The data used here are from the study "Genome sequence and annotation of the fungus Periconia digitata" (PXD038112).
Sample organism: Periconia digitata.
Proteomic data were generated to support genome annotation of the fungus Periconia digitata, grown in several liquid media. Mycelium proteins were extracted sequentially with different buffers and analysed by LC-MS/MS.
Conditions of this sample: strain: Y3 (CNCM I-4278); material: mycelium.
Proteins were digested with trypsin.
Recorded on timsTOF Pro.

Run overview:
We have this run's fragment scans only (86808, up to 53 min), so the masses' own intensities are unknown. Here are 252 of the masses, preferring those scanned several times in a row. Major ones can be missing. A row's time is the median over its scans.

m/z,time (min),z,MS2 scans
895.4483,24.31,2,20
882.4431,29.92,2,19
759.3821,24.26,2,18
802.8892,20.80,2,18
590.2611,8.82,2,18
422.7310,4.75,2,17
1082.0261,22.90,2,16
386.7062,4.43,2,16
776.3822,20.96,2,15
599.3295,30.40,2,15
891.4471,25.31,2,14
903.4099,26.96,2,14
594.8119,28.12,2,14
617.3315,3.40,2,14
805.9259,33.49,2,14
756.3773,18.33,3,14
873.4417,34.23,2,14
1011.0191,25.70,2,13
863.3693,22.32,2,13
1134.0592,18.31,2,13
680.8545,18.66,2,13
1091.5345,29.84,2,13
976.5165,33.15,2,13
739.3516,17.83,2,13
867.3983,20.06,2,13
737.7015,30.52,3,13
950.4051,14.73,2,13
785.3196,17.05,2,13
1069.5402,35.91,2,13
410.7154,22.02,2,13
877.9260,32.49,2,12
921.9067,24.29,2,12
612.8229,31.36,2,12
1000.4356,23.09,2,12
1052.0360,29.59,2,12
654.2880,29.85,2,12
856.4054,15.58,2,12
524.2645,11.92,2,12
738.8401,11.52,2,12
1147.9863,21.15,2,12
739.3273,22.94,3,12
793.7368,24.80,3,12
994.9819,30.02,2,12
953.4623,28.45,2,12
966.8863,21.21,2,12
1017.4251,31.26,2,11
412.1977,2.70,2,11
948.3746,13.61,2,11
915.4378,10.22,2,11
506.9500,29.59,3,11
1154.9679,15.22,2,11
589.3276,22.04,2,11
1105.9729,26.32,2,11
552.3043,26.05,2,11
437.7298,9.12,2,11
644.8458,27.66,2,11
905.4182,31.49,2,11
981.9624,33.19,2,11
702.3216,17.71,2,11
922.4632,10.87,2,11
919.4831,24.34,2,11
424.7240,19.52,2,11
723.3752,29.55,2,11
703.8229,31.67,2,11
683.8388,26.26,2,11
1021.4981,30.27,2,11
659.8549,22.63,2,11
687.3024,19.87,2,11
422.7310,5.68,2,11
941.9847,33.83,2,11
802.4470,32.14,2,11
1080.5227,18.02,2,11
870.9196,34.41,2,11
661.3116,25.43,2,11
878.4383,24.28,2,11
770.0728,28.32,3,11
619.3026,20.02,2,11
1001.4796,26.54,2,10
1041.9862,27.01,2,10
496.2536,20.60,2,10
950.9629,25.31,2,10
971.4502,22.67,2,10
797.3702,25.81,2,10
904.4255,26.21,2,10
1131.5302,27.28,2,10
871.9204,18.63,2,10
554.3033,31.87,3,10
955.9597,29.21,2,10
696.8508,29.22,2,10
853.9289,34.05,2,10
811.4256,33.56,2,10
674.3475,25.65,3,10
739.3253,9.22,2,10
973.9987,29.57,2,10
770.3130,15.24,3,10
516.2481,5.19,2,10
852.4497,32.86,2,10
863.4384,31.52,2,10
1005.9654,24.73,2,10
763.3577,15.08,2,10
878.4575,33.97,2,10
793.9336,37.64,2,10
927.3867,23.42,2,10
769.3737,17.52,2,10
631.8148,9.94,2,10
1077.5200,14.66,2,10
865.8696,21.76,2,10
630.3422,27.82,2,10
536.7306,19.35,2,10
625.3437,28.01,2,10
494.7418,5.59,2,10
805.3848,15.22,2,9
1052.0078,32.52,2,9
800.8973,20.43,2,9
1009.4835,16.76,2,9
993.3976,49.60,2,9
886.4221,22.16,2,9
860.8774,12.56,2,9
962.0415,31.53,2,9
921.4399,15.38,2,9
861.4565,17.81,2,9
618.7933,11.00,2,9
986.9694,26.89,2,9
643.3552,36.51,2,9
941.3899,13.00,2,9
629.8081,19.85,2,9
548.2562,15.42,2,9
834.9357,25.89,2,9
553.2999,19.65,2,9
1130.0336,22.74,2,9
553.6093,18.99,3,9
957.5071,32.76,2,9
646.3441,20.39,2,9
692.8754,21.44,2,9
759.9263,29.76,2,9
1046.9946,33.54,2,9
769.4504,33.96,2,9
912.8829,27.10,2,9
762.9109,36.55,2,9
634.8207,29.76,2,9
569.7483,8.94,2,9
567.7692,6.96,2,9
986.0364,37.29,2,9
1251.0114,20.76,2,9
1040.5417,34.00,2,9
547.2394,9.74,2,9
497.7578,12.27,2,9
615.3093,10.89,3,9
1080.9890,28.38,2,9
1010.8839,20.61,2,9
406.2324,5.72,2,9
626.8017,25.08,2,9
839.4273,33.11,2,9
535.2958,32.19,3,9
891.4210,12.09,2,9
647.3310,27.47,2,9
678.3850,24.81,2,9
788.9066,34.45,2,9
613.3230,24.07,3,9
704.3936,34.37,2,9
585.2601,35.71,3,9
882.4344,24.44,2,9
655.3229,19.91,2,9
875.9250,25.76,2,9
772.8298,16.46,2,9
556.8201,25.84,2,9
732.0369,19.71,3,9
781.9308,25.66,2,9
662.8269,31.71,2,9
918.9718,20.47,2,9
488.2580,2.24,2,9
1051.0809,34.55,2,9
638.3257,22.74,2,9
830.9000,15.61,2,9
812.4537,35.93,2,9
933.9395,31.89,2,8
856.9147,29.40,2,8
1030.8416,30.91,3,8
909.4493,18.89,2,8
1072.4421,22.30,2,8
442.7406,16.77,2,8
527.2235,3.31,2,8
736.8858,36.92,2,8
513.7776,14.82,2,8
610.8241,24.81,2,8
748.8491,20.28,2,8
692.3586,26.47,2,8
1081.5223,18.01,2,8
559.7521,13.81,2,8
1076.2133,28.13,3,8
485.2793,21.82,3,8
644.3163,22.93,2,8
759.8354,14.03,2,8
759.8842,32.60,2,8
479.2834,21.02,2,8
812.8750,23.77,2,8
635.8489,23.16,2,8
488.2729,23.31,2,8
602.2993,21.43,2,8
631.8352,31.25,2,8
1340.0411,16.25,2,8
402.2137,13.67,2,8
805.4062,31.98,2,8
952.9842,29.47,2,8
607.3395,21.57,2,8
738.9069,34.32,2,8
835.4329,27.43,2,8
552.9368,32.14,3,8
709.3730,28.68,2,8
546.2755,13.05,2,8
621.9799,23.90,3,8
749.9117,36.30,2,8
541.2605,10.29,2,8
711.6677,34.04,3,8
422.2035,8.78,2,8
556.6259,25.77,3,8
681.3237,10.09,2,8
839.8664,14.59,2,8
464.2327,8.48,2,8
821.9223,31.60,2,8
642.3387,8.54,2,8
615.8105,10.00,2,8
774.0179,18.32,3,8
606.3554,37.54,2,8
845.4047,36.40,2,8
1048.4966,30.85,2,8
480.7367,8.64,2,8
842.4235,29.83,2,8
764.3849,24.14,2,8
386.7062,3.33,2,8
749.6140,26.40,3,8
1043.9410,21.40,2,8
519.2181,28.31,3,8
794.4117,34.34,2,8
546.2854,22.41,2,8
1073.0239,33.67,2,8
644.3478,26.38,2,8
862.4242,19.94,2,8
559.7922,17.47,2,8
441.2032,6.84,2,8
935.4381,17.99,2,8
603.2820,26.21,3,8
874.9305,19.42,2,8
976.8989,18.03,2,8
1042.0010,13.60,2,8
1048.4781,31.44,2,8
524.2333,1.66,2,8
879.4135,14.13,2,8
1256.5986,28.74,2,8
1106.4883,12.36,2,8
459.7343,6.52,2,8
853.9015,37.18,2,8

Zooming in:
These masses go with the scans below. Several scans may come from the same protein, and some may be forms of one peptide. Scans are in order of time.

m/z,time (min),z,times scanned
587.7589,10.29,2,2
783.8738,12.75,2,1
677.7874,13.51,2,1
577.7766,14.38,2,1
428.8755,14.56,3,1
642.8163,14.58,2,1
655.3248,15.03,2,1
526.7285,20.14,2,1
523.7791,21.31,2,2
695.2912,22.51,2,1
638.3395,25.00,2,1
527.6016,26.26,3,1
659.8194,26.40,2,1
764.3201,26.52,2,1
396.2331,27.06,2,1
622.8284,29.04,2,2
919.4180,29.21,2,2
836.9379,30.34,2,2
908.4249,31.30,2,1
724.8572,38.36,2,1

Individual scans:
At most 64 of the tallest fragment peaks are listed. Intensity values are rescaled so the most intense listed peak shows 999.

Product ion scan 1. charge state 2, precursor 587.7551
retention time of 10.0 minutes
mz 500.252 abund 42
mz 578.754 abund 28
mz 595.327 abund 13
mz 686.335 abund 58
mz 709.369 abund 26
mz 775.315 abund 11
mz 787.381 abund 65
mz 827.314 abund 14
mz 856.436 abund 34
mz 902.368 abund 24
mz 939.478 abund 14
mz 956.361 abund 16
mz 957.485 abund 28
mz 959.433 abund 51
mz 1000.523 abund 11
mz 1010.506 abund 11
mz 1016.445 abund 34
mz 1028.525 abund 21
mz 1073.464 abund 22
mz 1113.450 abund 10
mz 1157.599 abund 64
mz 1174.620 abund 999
What each peak is: 500.252 -> y4+ | 578.754 -> precursor-H2O++ | 686.335 -> y5+ | 787.381 -> y6+ | 959.433 -> y8+ | 1016.445 -> y9+ | 1073.464 -> y10+
Proposed peptide: TGGGDTWNNPR
How sure: 99%
Alternatives: none
From: Uncharacterized protein (PDIGIT_LOCUS9670, A0A9W4UK94)

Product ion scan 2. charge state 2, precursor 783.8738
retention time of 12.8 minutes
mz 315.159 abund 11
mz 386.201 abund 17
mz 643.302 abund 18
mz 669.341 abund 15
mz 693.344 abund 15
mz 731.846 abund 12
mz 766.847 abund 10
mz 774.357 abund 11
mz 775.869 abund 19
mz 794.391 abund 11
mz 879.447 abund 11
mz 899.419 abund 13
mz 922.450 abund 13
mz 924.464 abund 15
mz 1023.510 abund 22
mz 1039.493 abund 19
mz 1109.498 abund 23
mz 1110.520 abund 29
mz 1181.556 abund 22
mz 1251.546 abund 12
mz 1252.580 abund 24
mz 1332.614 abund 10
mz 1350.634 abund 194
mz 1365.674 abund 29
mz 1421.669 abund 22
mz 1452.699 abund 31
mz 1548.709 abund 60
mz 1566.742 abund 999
What each peak is: 315.159 -> b3+ | 386.201 -> b4+ | 643.302 -> b7+ | 899.419 -> b9+ | 924.464 -> y7+ | 1039.493 -> y8+ | 1110.520 -> y9+ | 1181.556 -> y10+ | 1252.580 -> y11+ | 1365.674 -> y12+ | 1452.699 -> y13+ | 1566.742 -> precursor+
Proposed peptide: NSIAAADQQLQDHR
How sure: 90%
Alternatives: none
From: Ubiquitination network signaling protein (PDIGIT_LOCUS12144, A0A9W4XV88)

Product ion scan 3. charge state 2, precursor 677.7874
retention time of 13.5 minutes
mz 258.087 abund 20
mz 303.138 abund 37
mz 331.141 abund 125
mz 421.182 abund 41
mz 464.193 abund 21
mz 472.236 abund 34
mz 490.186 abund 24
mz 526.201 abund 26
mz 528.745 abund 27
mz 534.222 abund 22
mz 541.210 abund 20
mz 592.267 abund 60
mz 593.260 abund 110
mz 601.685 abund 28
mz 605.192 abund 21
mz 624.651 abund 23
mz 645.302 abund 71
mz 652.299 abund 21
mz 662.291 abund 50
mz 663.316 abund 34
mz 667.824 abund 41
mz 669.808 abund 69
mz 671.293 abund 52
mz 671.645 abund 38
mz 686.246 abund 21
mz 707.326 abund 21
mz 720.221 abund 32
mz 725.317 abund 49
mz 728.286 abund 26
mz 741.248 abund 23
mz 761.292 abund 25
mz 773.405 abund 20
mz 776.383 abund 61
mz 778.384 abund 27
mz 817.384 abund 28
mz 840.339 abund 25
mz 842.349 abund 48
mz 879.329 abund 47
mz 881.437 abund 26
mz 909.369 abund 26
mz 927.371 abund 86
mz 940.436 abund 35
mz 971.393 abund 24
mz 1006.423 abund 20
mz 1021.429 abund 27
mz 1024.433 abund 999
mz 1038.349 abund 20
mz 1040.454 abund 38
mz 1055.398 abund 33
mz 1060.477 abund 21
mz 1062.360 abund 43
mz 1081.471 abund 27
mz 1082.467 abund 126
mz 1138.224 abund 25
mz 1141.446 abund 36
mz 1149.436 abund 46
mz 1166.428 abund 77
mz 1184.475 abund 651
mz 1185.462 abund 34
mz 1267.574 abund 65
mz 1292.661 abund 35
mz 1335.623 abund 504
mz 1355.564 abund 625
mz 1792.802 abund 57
What each peak is: 331.141 -> b3+ | 464.193 -> y7++ | 707.326 -> y5-H2O+ | 725.317 -> y5+ | 840.339 -> y6+ | 909.369 -> y7-H2O+ | 927.371 -> y7+ | 1006.423 -> y8-H2O+ | 1024.433 -> y8+ | 1166.428 -> y9-H2O+ | 1184.475 -> y9+
Proposed peptide: GLC(+57.02)PSDYDYHK
How sure: 99%
Alternatives: none
From: Alpha-galactosidase (PDIGIT_LOCUS9330, A0A9W4UJM9)

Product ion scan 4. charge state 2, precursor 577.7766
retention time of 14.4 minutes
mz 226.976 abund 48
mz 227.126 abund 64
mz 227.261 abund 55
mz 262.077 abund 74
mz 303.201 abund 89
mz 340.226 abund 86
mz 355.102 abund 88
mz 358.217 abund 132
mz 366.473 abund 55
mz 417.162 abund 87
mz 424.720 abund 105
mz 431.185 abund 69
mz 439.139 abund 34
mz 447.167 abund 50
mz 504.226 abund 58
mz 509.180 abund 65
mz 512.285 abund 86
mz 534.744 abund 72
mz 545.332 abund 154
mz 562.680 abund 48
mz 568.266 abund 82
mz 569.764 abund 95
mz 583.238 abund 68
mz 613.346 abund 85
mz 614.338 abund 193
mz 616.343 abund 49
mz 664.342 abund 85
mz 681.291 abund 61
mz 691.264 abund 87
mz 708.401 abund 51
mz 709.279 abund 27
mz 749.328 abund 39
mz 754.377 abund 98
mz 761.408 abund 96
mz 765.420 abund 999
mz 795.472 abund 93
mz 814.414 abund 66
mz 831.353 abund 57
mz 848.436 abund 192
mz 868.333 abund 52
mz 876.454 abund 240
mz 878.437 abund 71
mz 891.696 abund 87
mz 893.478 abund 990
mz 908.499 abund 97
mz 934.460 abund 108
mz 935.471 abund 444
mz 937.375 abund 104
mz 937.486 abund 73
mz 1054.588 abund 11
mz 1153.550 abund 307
What each peak is: 447.167 -> b4+ | 509.180 -> int C(+57.02)QGY | 545.332 -> y5+ | 708.401 -> y6+ | 765.420 -> y7+ | 876.454 -> y8-NH3+ | 893.478 -> y8+
Proposed peptide: TC(+57.02)QGYVASIR
How sure: 90%
Alternatives: none
From: Alpha-galactosidase (PDIGIT_LOCUS9330, A0A9W4UJM9)

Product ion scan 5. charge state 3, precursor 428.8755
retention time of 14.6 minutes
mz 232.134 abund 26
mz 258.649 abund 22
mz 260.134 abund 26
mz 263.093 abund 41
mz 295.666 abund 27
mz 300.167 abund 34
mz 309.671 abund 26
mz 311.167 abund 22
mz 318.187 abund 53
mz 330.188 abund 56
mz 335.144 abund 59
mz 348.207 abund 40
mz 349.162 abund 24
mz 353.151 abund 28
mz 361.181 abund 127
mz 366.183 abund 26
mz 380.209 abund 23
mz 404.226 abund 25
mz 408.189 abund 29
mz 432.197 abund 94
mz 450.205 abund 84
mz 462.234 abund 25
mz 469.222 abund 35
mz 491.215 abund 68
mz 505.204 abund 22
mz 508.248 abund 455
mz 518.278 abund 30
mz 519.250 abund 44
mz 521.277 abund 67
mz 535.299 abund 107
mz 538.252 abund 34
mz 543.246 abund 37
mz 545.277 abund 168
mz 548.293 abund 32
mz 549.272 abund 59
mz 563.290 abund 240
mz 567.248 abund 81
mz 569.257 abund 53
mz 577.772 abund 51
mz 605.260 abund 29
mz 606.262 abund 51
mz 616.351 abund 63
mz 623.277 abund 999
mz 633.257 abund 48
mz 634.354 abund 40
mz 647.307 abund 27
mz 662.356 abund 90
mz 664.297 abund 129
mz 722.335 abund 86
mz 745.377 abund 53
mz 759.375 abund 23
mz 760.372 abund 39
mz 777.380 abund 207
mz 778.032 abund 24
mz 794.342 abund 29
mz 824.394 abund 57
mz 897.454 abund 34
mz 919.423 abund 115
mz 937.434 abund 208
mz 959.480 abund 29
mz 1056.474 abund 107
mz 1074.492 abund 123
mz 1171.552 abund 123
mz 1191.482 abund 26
What each peak is: 330.188 -> b3-H2O+ | 348.207 -> b3+ | 349.162 -> int PHN | 361.181 -> y3+ | 450.205 -> int PHNT | 469.222 -> y8++ | 491.215 -> int VDFE | 508.248 -> y4+ | 535.299 -> a5+ | 545.277 -> b5-H2O+ | 549.272 -> int PHNTV | 563.290 -> b5+ | 577.772 -> y10-NH3++ | 605.260 -> y5-H2O+ | 606.262 -> y5-NH3+ | 623.277 -> y5+ | 662.356 -> b6+ | 664.297 -> int PHNTVD | 722.335 -> y6+ | 759.375 -> b7-H2O+ | 760.372 -> b7-NH3+ | 777.380 -> b7+ | 919.423 -> y8-H2O+ | 937.434 -> y8+ | 1056.474 -> y9-H2O+ | 1074.492 -> y9+ | 1171.552 -> y10+
Proposed peptide: LPHNTVDFEGR
How sure: 99%
Alternatives: none
From: Uncharacterized protein (PDIGIT_LOCUS9670, A0A9W4UK94)

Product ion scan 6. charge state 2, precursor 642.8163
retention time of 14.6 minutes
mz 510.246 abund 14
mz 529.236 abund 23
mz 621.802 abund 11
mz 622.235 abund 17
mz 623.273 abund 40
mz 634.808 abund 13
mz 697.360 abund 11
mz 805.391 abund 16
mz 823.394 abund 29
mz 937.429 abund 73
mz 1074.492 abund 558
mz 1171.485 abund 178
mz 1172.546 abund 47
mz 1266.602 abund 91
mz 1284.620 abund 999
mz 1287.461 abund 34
The same neutral mass as scan 5, in a different charge state and at about the same time. Shared peaks include that scan's y5+, y8+ and y9+.
What each peak is: 529.236 -> y9-NH3++ | 623.273 -> y5+ | 805.391 -> y7-H2O+ | 823.394 -> y7+ | 937.429 -> y8+ | 1074.492 -> y9+
Proposed peptide: LPHNTVDFEGR
How sure: 90%
Alternatives: none
From: Uncharacterized protein (PDIGIT_LOCUS9670, A0A9W4UK94)

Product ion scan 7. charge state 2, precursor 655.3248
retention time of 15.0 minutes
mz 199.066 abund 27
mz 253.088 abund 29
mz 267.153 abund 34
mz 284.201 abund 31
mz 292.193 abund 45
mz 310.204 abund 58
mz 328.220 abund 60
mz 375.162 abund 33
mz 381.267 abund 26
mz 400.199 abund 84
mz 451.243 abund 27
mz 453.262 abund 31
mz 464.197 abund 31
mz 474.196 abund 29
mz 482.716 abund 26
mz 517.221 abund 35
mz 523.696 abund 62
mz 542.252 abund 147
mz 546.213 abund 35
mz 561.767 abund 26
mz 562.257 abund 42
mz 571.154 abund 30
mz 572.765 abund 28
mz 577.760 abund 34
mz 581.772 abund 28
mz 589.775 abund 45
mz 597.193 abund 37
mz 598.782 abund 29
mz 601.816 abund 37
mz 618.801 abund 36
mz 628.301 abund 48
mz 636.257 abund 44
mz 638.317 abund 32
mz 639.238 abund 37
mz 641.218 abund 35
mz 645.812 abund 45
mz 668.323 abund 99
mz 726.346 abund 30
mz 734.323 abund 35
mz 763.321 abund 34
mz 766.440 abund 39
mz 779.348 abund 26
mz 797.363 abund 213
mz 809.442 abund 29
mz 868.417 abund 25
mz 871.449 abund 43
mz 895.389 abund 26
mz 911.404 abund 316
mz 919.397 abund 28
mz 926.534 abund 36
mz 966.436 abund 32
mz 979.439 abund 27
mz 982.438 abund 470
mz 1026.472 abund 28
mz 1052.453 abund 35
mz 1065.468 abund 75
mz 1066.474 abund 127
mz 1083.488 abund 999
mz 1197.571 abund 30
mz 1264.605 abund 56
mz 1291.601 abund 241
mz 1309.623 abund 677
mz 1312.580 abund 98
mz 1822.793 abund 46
What each peak is: 328.220 -> b3+ | 482.716 -> y9-H2O++ | 542.252 -> y10++ | 589.775 -> y11-H2O++ | 598.782 -> y11++ | 668.323 -> y6+ | 779.348 -> y7-H2O+ | 797.363 -> y7+ | 911.404 -> y8+ | 982.438 -> y9+ | 1065.468 -> y10-H2O+ | 1066.474 -> y10-NH3+ | 1083.488 -> y10+
Proposed peptide: LITANEEGYTAK
How sure: 99%
Alternatives: none
From: Ubiquitination network signaling protein (PDIGIT_LOCUS12144, A0A9W4XV88)

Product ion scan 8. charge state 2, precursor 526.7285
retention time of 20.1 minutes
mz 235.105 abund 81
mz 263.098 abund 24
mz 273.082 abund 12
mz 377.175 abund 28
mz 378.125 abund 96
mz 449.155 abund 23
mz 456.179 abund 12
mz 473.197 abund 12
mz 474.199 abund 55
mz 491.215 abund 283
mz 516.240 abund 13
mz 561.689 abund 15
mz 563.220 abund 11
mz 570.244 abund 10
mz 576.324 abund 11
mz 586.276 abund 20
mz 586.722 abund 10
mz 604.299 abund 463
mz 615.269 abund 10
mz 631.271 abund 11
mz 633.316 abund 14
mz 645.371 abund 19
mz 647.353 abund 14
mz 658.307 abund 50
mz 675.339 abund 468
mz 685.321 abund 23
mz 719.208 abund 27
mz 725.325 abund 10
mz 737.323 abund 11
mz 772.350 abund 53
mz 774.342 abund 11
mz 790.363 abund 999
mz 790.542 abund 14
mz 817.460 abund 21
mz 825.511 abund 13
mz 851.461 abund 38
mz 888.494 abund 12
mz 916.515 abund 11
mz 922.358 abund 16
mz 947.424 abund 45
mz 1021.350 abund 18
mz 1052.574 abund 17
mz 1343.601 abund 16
What each peak is: 235.105 -> a2+ | 263.098 -> b2+ | 377.175 -> y3+ | 378.125 -> b3+ | 449.155 -> b4+ | 491.215 -> y4+ | 604.299 -> y5+ | 658.307 -> y6-NH3+ | 675.339 -> y6+ | 772.350 -> y7-H2O+ | 790.363 -> y7+
Proposed peptide: DFDALNSDR
How sure: 99%
Alternatives: none
From: Uncharacterized protein (PDIGIT_LOCUS9670, A0A9W4UK94)

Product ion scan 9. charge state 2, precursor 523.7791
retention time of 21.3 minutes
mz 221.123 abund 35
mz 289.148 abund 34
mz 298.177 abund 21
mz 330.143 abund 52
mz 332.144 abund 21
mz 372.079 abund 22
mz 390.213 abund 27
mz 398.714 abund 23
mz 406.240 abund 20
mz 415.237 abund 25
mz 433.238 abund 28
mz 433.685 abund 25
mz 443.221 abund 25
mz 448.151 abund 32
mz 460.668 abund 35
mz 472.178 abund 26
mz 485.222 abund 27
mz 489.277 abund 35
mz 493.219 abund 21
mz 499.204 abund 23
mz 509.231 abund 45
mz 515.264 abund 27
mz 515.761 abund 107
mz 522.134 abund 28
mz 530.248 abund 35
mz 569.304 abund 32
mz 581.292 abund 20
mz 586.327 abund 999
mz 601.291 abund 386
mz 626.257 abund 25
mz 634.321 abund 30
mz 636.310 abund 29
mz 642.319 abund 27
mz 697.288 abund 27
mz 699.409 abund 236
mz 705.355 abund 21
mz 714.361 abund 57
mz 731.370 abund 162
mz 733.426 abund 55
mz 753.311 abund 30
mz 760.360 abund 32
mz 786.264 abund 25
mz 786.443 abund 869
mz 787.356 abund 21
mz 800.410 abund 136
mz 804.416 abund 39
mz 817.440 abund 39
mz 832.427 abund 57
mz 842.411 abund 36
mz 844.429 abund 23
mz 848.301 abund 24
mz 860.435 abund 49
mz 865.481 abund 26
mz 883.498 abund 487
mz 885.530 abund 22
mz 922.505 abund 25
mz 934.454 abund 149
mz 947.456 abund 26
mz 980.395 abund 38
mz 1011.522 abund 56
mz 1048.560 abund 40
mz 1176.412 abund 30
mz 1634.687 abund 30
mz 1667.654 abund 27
What each peak is: none
Proposed peptide: unidentified

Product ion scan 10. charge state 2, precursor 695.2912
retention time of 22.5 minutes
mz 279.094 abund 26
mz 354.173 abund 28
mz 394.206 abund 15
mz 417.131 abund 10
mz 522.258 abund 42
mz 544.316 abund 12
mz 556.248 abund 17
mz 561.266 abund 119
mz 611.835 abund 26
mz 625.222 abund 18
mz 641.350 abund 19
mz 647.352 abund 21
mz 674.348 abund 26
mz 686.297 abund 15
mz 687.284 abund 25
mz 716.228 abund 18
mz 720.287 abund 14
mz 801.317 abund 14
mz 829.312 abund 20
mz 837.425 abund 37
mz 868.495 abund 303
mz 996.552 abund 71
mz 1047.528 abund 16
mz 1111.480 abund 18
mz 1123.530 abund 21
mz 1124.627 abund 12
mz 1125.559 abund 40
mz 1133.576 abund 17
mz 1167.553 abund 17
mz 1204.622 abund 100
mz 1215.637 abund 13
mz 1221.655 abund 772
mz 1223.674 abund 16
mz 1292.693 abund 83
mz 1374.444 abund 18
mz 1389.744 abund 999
What each peak is: 279.094 -> b2+ | 556.248 -> y9++ | 561.266 -> y5+ | 674.348 -> y6+ | 716.228 -> b5+ | 801.317 -> a6+ | 829.312 -> b6+ | 1111.480 -> y9+
Proposed peptide: YDNC(+57.02)YIPGEMK
How sure: 90%
Alternatives: none
From: Alpha-galactosidase (PDIGIT_LOCUS9330, A0A9W4UJM9)

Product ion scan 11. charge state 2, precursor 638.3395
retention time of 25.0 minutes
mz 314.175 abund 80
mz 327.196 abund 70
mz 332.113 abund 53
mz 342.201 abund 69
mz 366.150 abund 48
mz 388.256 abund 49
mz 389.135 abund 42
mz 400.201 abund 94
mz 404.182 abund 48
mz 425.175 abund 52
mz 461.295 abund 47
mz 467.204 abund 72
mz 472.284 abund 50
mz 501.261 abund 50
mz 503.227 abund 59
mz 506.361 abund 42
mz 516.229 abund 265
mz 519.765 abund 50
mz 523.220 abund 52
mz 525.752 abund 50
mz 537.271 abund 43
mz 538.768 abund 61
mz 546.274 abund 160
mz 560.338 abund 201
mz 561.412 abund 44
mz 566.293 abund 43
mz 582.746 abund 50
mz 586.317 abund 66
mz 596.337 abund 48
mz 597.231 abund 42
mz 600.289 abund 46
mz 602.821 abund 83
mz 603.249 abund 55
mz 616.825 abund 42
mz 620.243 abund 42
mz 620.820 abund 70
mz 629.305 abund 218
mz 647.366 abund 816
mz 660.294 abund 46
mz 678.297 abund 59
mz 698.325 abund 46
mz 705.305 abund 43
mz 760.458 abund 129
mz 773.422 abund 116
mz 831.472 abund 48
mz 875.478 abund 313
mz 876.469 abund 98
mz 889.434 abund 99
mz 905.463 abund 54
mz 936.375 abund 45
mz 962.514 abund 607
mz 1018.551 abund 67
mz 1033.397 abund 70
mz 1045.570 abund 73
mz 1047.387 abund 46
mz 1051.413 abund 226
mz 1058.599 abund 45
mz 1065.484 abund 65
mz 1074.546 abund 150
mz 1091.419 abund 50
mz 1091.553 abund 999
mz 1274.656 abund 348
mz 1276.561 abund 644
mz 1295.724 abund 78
What each peak is: 314.175 -> b3+ | 388.256 -> y3+ | 516.229 -> b5+ | 537.271 -> y10-H2O++ | 546.274 -> y10++ | 560.338 -> y5+ | 602.821 -> y11++ | 629.305 -> b6+ | 647.366 -> y6+ | 698.325 -> b7-H2O+ | 760.458 -> y7+ | 875.478 -> y8+ | 962.514 -> y9+ | 1074.546 -> y10-NH3+ | 1091.553 -> y10+
Proposed peptide: AIESDISTALQK
How sure: 99%
Alternatives: none
From: Ubiquitination network signaling protein (PDIGIT_LOCUS12144, A0A9W4XV88)

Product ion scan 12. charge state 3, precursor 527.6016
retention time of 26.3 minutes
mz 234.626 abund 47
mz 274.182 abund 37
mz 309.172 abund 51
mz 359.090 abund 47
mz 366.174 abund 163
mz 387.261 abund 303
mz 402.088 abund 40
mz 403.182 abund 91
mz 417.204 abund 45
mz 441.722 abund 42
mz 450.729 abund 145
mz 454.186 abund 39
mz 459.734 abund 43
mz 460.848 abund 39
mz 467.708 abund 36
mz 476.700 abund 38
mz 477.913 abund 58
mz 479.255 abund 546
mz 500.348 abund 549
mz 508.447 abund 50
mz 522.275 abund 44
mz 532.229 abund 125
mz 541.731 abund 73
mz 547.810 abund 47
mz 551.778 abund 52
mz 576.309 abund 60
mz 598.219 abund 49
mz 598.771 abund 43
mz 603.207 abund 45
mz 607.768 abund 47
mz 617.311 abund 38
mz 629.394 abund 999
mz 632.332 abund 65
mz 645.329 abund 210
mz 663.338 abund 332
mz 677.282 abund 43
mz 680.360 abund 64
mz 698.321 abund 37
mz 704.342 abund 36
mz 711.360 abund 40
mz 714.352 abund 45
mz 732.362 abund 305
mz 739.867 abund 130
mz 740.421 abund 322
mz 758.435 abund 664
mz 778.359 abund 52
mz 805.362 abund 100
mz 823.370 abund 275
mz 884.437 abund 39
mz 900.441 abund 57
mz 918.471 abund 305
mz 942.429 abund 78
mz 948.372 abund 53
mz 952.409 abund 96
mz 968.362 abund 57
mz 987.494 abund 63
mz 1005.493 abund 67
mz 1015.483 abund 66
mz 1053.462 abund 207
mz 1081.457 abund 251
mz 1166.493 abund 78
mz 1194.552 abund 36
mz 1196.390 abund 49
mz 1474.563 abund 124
What each peak is: 274.182 -> y2+ | 366.174 -> b3+ | 387.261 -> y3+ | 403.182 -> b7-H2O++ | 450.729 -> y7-H2O++ | 459.734 -> y7++ | 467.708 -> b8-H2O++ | 479.255 -> b4+ | 500.348 -> y4+ | 532.229 -> b9-H2O++ | 551.778 -> y9++ | 576.309 -> b5+ | 603.207 -> int PSC(+57.02)EE | 629.394 -> y5+ | 645.329 -> b6-H2O+ | 663.338 -> b6+ | 740.421 -> y6-H2O+ | 758.435 -> y6+ | 805.362 -> b7-H2O+ | 823.370 -> b7+ | 900.441 -> y7-H2O+ | 918.471 -> y7+ | 952.409 -> b8+ | 987.494 -> y8-H2O+ | 1005.493 -> y8+ | 1053.462 -> a9+ | 1081.457 -> b9+ | 1194.552 -> b10+
Proposed peptide: IHDIPSC(+57.02)EELLVR
How sure: 99%
Alternatives: none
From: Inosine monophosphate dehydrogenase (PDIGIT_LOCUS2622, A0A9W4U5E7)

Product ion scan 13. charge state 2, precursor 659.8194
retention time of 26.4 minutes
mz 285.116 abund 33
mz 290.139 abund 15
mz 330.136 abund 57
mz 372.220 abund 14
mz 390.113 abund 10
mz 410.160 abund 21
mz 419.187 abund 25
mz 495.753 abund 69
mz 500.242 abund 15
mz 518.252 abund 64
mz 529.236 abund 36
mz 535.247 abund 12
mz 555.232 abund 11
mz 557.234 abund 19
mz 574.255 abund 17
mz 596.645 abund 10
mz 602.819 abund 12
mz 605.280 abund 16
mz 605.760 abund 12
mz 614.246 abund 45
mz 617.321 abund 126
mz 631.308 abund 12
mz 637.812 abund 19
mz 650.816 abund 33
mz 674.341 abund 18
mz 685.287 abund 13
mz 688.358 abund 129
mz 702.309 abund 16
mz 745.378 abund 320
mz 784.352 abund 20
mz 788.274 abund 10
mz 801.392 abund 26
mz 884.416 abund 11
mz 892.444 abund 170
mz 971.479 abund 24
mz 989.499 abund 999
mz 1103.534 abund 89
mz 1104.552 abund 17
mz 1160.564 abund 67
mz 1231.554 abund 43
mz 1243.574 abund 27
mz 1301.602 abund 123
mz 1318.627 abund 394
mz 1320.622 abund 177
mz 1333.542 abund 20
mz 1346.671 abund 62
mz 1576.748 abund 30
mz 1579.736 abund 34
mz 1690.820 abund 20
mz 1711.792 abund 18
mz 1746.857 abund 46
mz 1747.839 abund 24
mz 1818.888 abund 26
What each peak is: 290.139 -> y2+ | 330.136 -> b4+ | 410.160 -> b5-NH3+ | 419.187 -> y3+ | 500.242 -> y4-H2O+ | 518.252 -> y4+ | 557.234 -> b6-NH3+ | 574.255 -> b6+ | 614.246 -> b7-NH3+ | 617.321 -> y5+ | 650.816 -> precursor-H2O++ | 685.287 -> b8-NH3+ | 688.358 -> y6+ | 702.309 -> b8+ | 745.378 -> y7+ | 784.352 -> b9-NH3+ | 801.392 -> b9+ | 892.444 -> y8+ | 971.479 -> y9-H2O+ | 989.499 -> y9+ | 1103.534 -> y10+ | 1160.564 -> y11+ | 1318.627 -> precursor+
Proposed peptide: SAGNPFGAVVEDR
How sure: 99%
Alternatives: none
From: Uncharacterized protein (PDIGIT_LOCUS9670, A0A9W4UK94)

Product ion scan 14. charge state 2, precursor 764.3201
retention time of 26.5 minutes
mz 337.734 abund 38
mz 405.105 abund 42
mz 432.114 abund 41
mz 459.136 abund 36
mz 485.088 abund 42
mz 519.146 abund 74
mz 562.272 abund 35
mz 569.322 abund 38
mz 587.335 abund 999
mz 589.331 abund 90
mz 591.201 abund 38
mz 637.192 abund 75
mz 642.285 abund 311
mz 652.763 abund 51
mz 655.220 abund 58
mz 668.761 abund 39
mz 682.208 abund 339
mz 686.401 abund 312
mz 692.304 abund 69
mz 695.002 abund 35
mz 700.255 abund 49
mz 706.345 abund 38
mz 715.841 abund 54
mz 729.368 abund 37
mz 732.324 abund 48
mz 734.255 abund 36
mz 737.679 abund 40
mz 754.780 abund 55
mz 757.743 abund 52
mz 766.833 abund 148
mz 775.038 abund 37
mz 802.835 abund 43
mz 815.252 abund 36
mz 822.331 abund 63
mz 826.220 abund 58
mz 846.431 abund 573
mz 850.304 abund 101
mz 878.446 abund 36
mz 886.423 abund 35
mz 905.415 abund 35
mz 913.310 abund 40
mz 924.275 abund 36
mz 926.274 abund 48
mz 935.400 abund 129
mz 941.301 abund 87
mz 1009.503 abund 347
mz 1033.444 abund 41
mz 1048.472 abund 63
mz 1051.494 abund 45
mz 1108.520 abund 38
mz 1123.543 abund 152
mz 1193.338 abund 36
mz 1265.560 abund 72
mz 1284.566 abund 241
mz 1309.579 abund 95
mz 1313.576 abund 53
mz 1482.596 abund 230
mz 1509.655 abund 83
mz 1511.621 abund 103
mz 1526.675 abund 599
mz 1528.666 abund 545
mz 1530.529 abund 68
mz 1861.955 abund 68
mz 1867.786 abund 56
What each peak is: 405.105 -> b3+ | 519.146 -> b4+ | 562.272 -> y9++ | 569.322 -> y5-H2O+ | 587.335 -> y5+ | 642.285 -> y10++ | 682.208 -> b5+ | 686.401 -> y6+ | 846.431 -> y7+ | 913.310 -> a7+ | 924.275 -> b7-NH3+ | 941.301 -> b7+ | 1009.503 -> y8+ | 1123.543 -> y9+ | 1265.560 -> y10-H2O+
Proposed peptide: DEC(+57.02)NYC(+57.02)VPELTK
How sure: 99%
Alternatives: none
From: Alpha-galactosidase (PDIGIT_LOCUS9330, A0A9W4UJM9)

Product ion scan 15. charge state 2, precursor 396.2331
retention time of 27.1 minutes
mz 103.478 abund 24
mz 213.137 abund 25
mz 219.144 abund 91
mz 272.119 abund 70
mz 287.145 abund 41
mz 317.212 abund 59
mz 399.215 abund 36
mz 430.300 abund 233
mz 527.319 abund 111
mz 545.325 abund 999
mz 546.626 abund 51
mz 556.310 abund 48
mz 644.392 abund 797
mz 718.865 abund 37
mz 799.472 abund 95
What each peak is: 317.212 -> y3+ | 430.300 -> y4+ | 527.319 -> y5-H2O+ | 545.325 -> y5+ | 644.392 -> y6+
Proposed peptide: FVDLGLK
How sure: 99%
Alternatives: none
From: Alpha-galactosidase (PDIGIT_LOCUS9330, A0A9W4UJM9)

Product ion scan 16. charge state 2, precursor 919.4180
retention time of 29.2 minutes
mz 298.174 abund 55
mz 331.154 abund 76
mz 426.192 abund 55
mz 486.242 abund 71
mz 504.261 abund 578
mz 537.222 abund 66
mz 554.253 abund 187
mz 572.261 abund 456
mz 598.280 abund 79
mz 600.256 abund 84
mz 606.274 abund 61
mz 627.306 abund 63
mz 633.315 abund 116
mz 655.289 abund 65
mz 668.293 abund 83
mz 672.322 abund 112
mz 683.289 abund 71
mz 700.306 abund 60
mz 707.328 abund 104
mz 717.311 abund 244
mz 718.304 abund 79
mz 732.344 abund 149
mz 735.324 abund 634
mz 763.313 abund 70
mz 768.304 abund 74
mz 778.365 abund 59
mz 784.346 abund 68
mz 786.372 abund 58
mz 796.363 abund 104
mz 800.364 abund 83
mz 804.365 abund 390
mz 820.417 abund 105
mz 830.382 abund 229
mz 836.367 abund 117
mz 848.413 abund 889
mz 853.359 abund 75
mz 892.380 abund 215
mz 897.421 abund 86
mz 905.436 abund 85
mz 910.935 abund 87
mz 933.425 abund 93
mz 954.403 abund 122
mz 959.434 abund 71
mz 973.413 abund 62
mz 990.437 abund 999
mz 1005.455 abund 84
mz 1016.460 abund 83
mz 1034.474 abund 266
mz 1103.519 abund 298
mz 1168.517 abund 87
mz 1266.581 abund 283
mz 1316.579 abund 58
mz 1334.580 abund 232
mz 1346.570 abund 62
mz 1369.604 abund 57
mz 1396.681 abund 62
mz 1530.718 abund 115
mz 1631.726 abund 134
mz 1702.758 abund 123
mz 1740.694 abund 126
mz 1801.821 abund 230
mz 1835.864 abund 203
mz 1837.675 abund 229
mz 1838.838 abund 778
What each peak is: 298.174 -> int PVT | 504.261 -> y5+ | 554.253 -> b5-H2O+ | 572.261 -> b5+ | 633.315 -> y6+ | 717.311 -> b6-H2O+ | 718.304 -> b6-NH3+ | 735.324 -> b6+ | 786.372 -> y8-H2O+ | 804.365 -> y8+ | 820.417 -> a7+ | 848.413 -> b7+ | 905.436 -> b8+ | 933.425 -> y9+ | 973.413 -> y10-NH3+ | 990.437 -> y10+ | 1016.460 -> b9-H2O+ | 1034.474 -> b9+ | 1103.519 -> y11+ | 1266.581 -> y12+ | 1316.579 -> b12-H2O+ | 1334.580 -> b12+ | 1530.718 -> b14+ | 1631.726 -> b15+
Proposed peptide: ENQSLYIGEGNEPVTST
How sure: 99%
Alternatives: none
From: Inosine monophosphate dehydrogenase (PDIGIT_LOCUS2622, A0A9W4U5E7)

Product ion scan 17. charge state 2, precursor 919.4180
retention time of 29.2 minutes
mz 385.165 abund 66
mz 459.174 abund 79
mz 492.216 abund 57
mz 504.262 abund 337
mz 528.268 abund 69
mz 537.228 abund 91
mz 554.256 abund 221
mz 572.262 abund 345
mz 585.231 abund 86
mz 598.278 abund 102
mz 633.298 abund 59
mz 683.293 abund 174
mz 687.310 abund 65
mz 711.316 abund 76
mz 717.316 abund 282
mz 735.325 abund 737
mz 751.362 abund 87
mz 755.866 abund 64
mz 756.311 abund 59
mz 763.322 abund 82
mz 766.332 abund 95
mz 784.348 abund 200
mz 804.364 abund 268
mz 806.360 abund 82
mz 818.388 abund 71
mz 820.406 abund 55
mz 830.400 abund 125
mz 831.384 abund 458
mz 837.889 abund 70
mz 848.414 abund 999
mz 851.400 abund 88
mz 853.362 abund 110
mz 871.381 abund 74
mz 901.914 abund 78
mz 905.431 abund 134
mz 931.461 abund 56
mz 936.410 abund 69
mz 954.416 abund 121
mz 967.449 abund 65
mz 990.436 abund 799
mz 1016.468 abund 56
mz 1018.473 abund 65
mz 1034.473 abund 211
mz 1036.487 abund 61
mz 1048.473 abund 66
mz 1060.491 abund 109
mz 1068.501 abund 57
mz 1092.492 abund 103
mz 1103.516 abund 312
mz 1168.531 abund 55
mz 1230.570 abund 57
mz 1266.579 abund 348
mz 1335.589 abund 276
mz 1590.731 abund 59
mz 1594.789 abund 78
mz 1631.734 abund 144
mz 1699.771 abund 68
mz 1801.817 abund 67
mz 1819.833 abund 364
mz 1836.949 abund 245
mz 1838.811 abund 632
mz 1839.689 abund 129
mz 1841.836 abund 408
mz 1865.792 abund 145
The same precursor as scan 16 and at about the same time. The peaks in common include scan 16's b8+, b9+, b15+, y5+, y8+, y10+, y11+ and y12+.
What each peak is: 459.174 -> b4+ | 504.262 -> y5+ | 554.256 -> b5-H2O+ | 572.262 -> b5+ | 633.298 -> y6+ | 717.316 -> b6-H2O+ | 735.325 -> b6+ | 804.364 -> y8+ | 830.400 -> b7-H2O+ | 831.384 -> b7-NH3+ | 848.414 -> b7+ | 905.431 -> b8+ | 990.436 -> y10+ | 1016.468 -> b9-H2O+ | 1034.473 -> b9+ | 1103.516 -> y11+ | 1266.579 -> y12+ | 1631.734 -> b15+
Proposed peptide: ENQSLYIGEGNEPVTST
How sure: 99%
Alternatives: none
From: Inosine monophosphate dehydrogenase (PDIGIT_LOCUS2622, A0A9W4U5E7)

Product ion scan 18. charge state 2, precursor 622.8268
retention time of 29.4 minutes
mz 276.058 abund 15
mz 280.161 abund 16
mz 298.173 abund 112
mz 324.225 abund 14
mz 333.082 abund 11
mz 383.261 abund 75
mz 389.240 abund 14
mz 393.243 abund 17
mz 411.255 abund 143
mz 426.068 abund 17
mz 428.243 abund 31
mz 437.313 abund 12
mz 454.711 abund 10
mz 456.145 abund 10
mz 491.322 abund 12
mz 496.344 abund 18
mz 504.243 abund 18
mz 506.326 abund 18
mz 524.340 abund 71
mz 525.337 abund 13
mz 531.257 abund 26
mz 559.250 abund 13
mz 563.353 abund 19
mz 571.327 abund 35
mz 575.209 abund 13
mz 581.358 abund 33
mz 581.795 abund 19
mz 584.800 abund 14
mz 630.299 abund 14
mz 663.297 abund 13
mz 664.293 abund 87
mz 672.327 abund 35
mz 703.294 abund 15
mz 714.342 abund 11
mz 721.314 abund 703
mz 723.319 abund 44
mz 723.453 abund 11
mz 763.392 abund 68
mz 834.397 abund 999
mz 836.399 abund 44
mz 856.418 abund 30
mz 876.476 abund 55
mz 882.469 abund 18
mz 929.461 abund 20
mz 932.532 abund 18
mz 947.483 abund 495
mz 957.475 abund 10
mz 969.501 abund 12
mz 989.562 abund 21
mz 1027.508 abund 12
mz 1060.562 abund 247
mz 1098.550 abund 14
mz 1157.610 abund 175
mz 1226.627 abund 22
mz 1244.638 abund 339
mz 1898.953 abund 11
What each peak is: 280.161 -> b3-H2O+ | 298.173 -> b3+ | 324.225 -> int PLL | 333.082 -> int GC(+57.02)D | 383.261 -> a4+ | 389.240 -> y3+ | 393.243 -> b4-H2O+ | 411.255 -> b4+ | 496.344 -> a5+ | 506.326 -> b5-H2O+ | 524.340 -> b5+ | 563.353 -> b6-H2O+ | 581.358 -> b6+ | 664.293 -> y5+ | 703.294 -> y6-H2O+ | 721.314 -> y6+ | 834.397 -> y7+ | 856.418 -> b8+ | 929.461 -> y8-H2O+ | 947.483 -> y8+ | 969.501 -> b9+ | 1060.562 -> y9+ | 1098.550 -> b10+ | 1157.610 -> y10+
Proposed peptide: SPLLIGC(+57.02)DLEK
How sure: 99%
Alternatives: none
From: Alpha-galactosidase (PDIGIT_LOCUS9330, A0A9W4UJM9)

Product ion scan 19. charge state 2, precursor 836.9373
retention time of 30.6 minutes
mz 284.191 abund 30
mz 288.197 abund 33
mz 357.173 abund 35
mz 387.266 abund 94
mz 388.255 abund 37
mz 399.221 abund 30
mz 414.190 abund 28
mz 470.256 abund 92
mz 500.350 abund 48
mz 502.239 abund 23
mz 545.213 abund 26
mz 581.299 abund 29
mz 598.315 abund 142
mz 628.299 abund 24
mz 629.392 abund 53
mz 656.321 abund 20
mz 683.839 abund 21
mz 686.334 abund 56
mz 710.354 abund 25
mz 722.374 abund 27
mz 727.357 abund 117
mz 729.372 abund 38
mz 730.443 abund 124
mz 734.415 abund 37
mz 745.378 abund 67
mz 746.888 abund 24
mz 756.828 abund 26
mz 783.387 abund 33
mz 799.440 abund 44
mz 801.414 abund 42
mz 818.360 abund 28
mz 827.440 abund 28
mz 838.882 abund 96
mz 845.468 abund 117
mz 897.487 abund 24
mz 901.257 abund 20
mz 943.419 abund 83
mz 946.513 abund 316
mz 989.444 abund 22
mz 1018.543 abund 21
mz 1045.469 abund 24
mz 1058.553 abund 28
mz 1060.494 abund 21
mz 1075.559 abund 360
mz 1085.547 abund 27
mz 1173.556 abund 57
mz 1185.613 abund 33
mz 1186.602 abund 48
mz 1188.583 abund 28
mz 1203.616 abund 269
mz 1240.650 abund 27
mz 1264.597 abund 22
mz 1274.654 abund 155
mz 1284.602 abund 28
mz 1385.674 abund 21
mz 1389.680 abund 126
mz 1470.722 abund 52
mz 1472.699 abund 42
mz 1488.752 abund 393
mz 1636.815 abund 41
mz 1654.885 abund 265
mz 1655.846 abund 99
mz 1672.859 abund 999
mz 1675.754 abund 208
What each peak is: 284.191 -> b3+ | 288.197 -> y2+ | 387.266 -> y3+ | 399.221 -> b4+ | 470.256 -> b5+ | 500.350 -> y4+ | 581.299 -> b6-NH3+ | 598.315 -> b6+ | 629.392 -> y5+ | 686.334 -> y12-H2O++ | 727.357 -> b7+ | 730.443 -> y6+ | 801.414 -> y14++ | 827.440 -> y7-H2O+ | 845.468 -> y7+ | 943.419 -> b9+ | 946.513 -> y8+ | 1075.559 -> y9+ | 1185.613 -> y10-H2O+ | 1186.602 -> y10-NH3+ | 1203.616 -> y10+ | 1274.654 -> y11+ | 1385.674 -> b13+ | 1389.680 -> y12+ | 1470.722 -> y13-H2O+ | 1488.752 -> y13+ | 1672.859 -> precursor+
Proposed peptide: AIVDAQETDTELVLR
How sure: 99%
Alternatives: none
From: Inosine monophosphate dehydrogenase (PDIGIT_LOCUS2622, A0A9W4U5E7)

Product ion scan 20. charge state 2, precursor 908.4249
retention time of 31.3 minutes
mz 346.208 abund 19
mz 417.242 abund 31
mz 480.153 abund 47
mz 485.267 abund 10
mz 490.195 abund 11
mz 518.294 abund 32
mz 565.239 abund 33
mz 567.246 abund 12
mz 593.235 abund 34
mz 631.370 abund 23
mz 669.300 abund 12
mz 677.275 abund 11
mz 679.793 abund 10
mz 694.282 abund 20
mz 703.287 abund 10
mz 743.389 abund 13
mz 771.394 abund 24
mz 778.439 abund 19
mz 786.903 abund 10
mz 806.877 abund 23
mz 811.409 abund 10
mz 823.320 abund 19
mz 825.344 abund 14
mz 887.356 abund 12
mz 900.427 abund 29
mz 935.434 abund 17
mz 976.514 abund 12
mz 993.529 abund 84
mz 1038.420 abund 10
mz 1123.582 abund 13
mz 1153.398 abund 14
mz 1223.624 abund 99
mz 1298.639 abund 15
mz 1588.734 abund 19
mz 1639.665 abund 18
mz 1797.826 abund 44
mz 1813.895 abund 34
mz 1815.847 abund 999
What each peak is: 346.208 -> y3+ | 417.242 -> y4+ | 480.153 -> b4+ | 490.195 -> int C(+57.02)DIT | 518.294 -> y5+ | 565.239 -> a5+ | 593.235 -> b5+ | 631.370 -> y6+ | 694.282 -> b6+ | 778.439 -> y7+ | 823.320 -> b7+ | 976.514 -> y9-NH3+ | 993.529 -> y9+ | 1038.420 -> b9+ | 1223.624 -> y11+ | 1815.847 -> precursor+
Proposed peptide: FGC(+57.02)DITESQFLTAAQK
How sure: 99%
Alternatives: none
From: Alpha-galactosidase (PDIGIT_LOCUS9330, A0A9W4UJM9)

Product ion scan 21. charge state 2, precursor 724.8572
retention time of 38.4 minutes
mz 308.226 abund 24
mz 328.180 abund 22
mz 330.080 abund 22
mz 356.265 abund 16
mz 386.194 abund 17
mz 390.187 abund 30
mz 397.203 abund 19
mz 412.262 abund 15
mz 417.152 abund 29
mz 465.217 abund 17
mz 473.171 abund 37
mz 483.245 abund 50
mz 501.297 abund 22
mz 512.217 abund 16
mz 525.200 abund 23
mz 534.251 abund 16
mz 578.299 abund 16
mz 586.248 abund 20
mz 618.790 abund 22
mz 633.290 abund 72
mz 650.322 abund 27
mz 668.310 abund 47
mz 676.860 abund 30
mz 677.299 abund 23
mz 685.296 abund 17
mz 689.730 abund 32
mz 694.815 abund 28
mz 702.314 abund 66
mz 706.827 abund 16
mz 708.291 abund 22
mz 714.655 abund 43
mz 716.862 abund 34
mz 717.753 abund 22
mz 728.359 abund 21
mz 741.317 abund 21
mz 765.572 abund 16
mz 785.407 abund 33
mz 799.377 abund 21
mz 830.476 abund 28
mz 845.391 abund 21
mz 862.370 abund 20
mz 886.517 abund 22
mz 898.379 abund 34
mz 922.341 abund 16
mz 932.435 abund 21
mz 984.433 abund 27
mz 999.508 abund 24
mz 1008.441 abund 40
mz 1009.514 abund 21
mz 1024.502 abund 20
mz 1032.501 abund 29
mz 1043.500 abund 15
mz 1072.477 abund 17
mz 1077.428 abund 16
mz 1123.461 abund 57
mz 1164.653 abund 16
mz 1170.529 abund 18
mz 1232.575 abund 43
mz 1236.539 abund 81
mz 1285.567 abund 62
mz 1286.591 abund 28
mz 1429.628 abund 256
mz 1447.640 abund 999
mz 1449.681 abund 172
What each peak is: 308.226 -> b3-H2O+ | 618.790 -> y10++ | 650.322 -> y5+ | 668.310 -> y11++ | 799.377 -> b7+ | 862.370 -> y7-NH3+ | 1008.441 -> y8+ | 1123.461 -> y9+ | 1236.539 -> y10+
Proposed peptide: LVLDEDNLFHSF
How sure: 75%
Alternatives: none
From: Uncharacterized protein (PDIGIT_LOCUS9670, A0A9W4UK94), if the peptide is right

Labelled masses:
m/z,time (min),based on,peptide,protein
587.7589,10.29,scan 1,TGGGDTWNNPR,Uncharacterized protein (A0A9W4UK94)
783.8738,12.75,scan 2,NSIAAADQQLQDHR,Ubiquitination network signaling protein (A0A9W4XV88)
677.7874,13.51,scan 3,GLC(+57.02)PSDYDYHK,Alpha-galactosidase (A0A9W4UJM9)
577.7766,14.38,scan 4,TC(+57.02)QGYVASIR,Alpha-galactosidase (A0A9W4UJM9)
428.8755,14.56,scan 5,LPHNTVDFEGR,Uncharacterized protein (A0A9W4UK94)
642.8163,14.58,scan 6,LPHNTVDFEGR,Uncharacterized protein (A0A9W4UK94)
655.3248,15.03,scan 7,LITANEEGYTAK,Ubiquitination network signaling protein (A0A9W4XV88)
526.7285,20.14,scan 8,DFDALNSDR,Uncharacterized protein (A0A9W4UK94)
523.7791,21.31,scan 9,not assigned,-
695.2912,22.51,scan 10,YDNC(+57.02)YIPGEMK,Alpha-galactosidase (A0A9W4UJM9)
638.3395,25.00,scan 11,AIESDISTALQK,Ubiquitination network signaling protein (A0A9W4XV88)
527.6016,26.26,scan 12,IHDIPSC(+57.02)EELLVR,Inosine monophosphate dehydrogenase (A0A9W4U5E7)
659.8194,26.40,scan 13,SAGNPFGAVVEDR,Uncharacterized protein (A0A9W4UK94)
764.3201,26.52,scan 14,DEC(+57.02)NYC(+57.02)VPELTK,Alpha-galactosidase (A0A9W4UJM9)
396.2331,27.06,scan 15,FVDLGLK,Alpha-galactosidase (A0A9W4UJM9)
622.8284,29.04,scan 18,SPLLIGC(+57.02)DLEK,Alpha-galactosidase (A0A9W4UJM9)
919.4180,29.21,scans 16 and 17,ENQSLYIGEGNEPVTST,Inosine monophosphate dehydrogenase (A0A9W4U5E7)
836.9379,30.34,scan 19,AIVDAQETDTELVLR,Inosine monophosphate dehydrogenase (A0A9W4U5E7)
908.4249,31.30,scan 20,FGC(+57.02)DITESQFLTAAQK,Alpha-galactosidase (A0A9W4UJM9)
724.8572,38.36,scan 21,LVLDEDNLFHSF (uncertain),"Uncharacterized protein (A0A9W4UK94), if the peptide is right"

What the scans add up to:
- Scans 1, 5, 6, 8 and 13: 4 peptides of Uncharacterized protein (PDIGIT_LOCUS9670, A0A9W4UK94). These scans cover residues 126-136, 224-232, 285-295 and 354-366 of its 512 residues. Scan 21 may belong here too.
- Scans 2, 7 and 11: 3 peptides of Ubiquitination network signaling protein (PDIGIT_LOCUS12144, A0A9W4XV88). These scans cover residues 649-662, 773-784 and 802-813 of its 1013 residues.
- Scans 3, 4, 10, 14, 15, 18 and 20: 7 peptides of Alpha-galactosidase (PDIGIT_LOCUS9330, A0A9W4UJM9). These scans cover residues 44-66, 126-135, 154-176, 187-197 and 302-312 of its 440 residues.
- Scans 12, 16, 17 and 19: 3 peptides of Inosine monophosphate dehydrogenase (PDIGIT_LOCUS2622, A0A9W4U5E7). These scans cover residues 219-233, 297-309 and 320-336 of its 358 residues.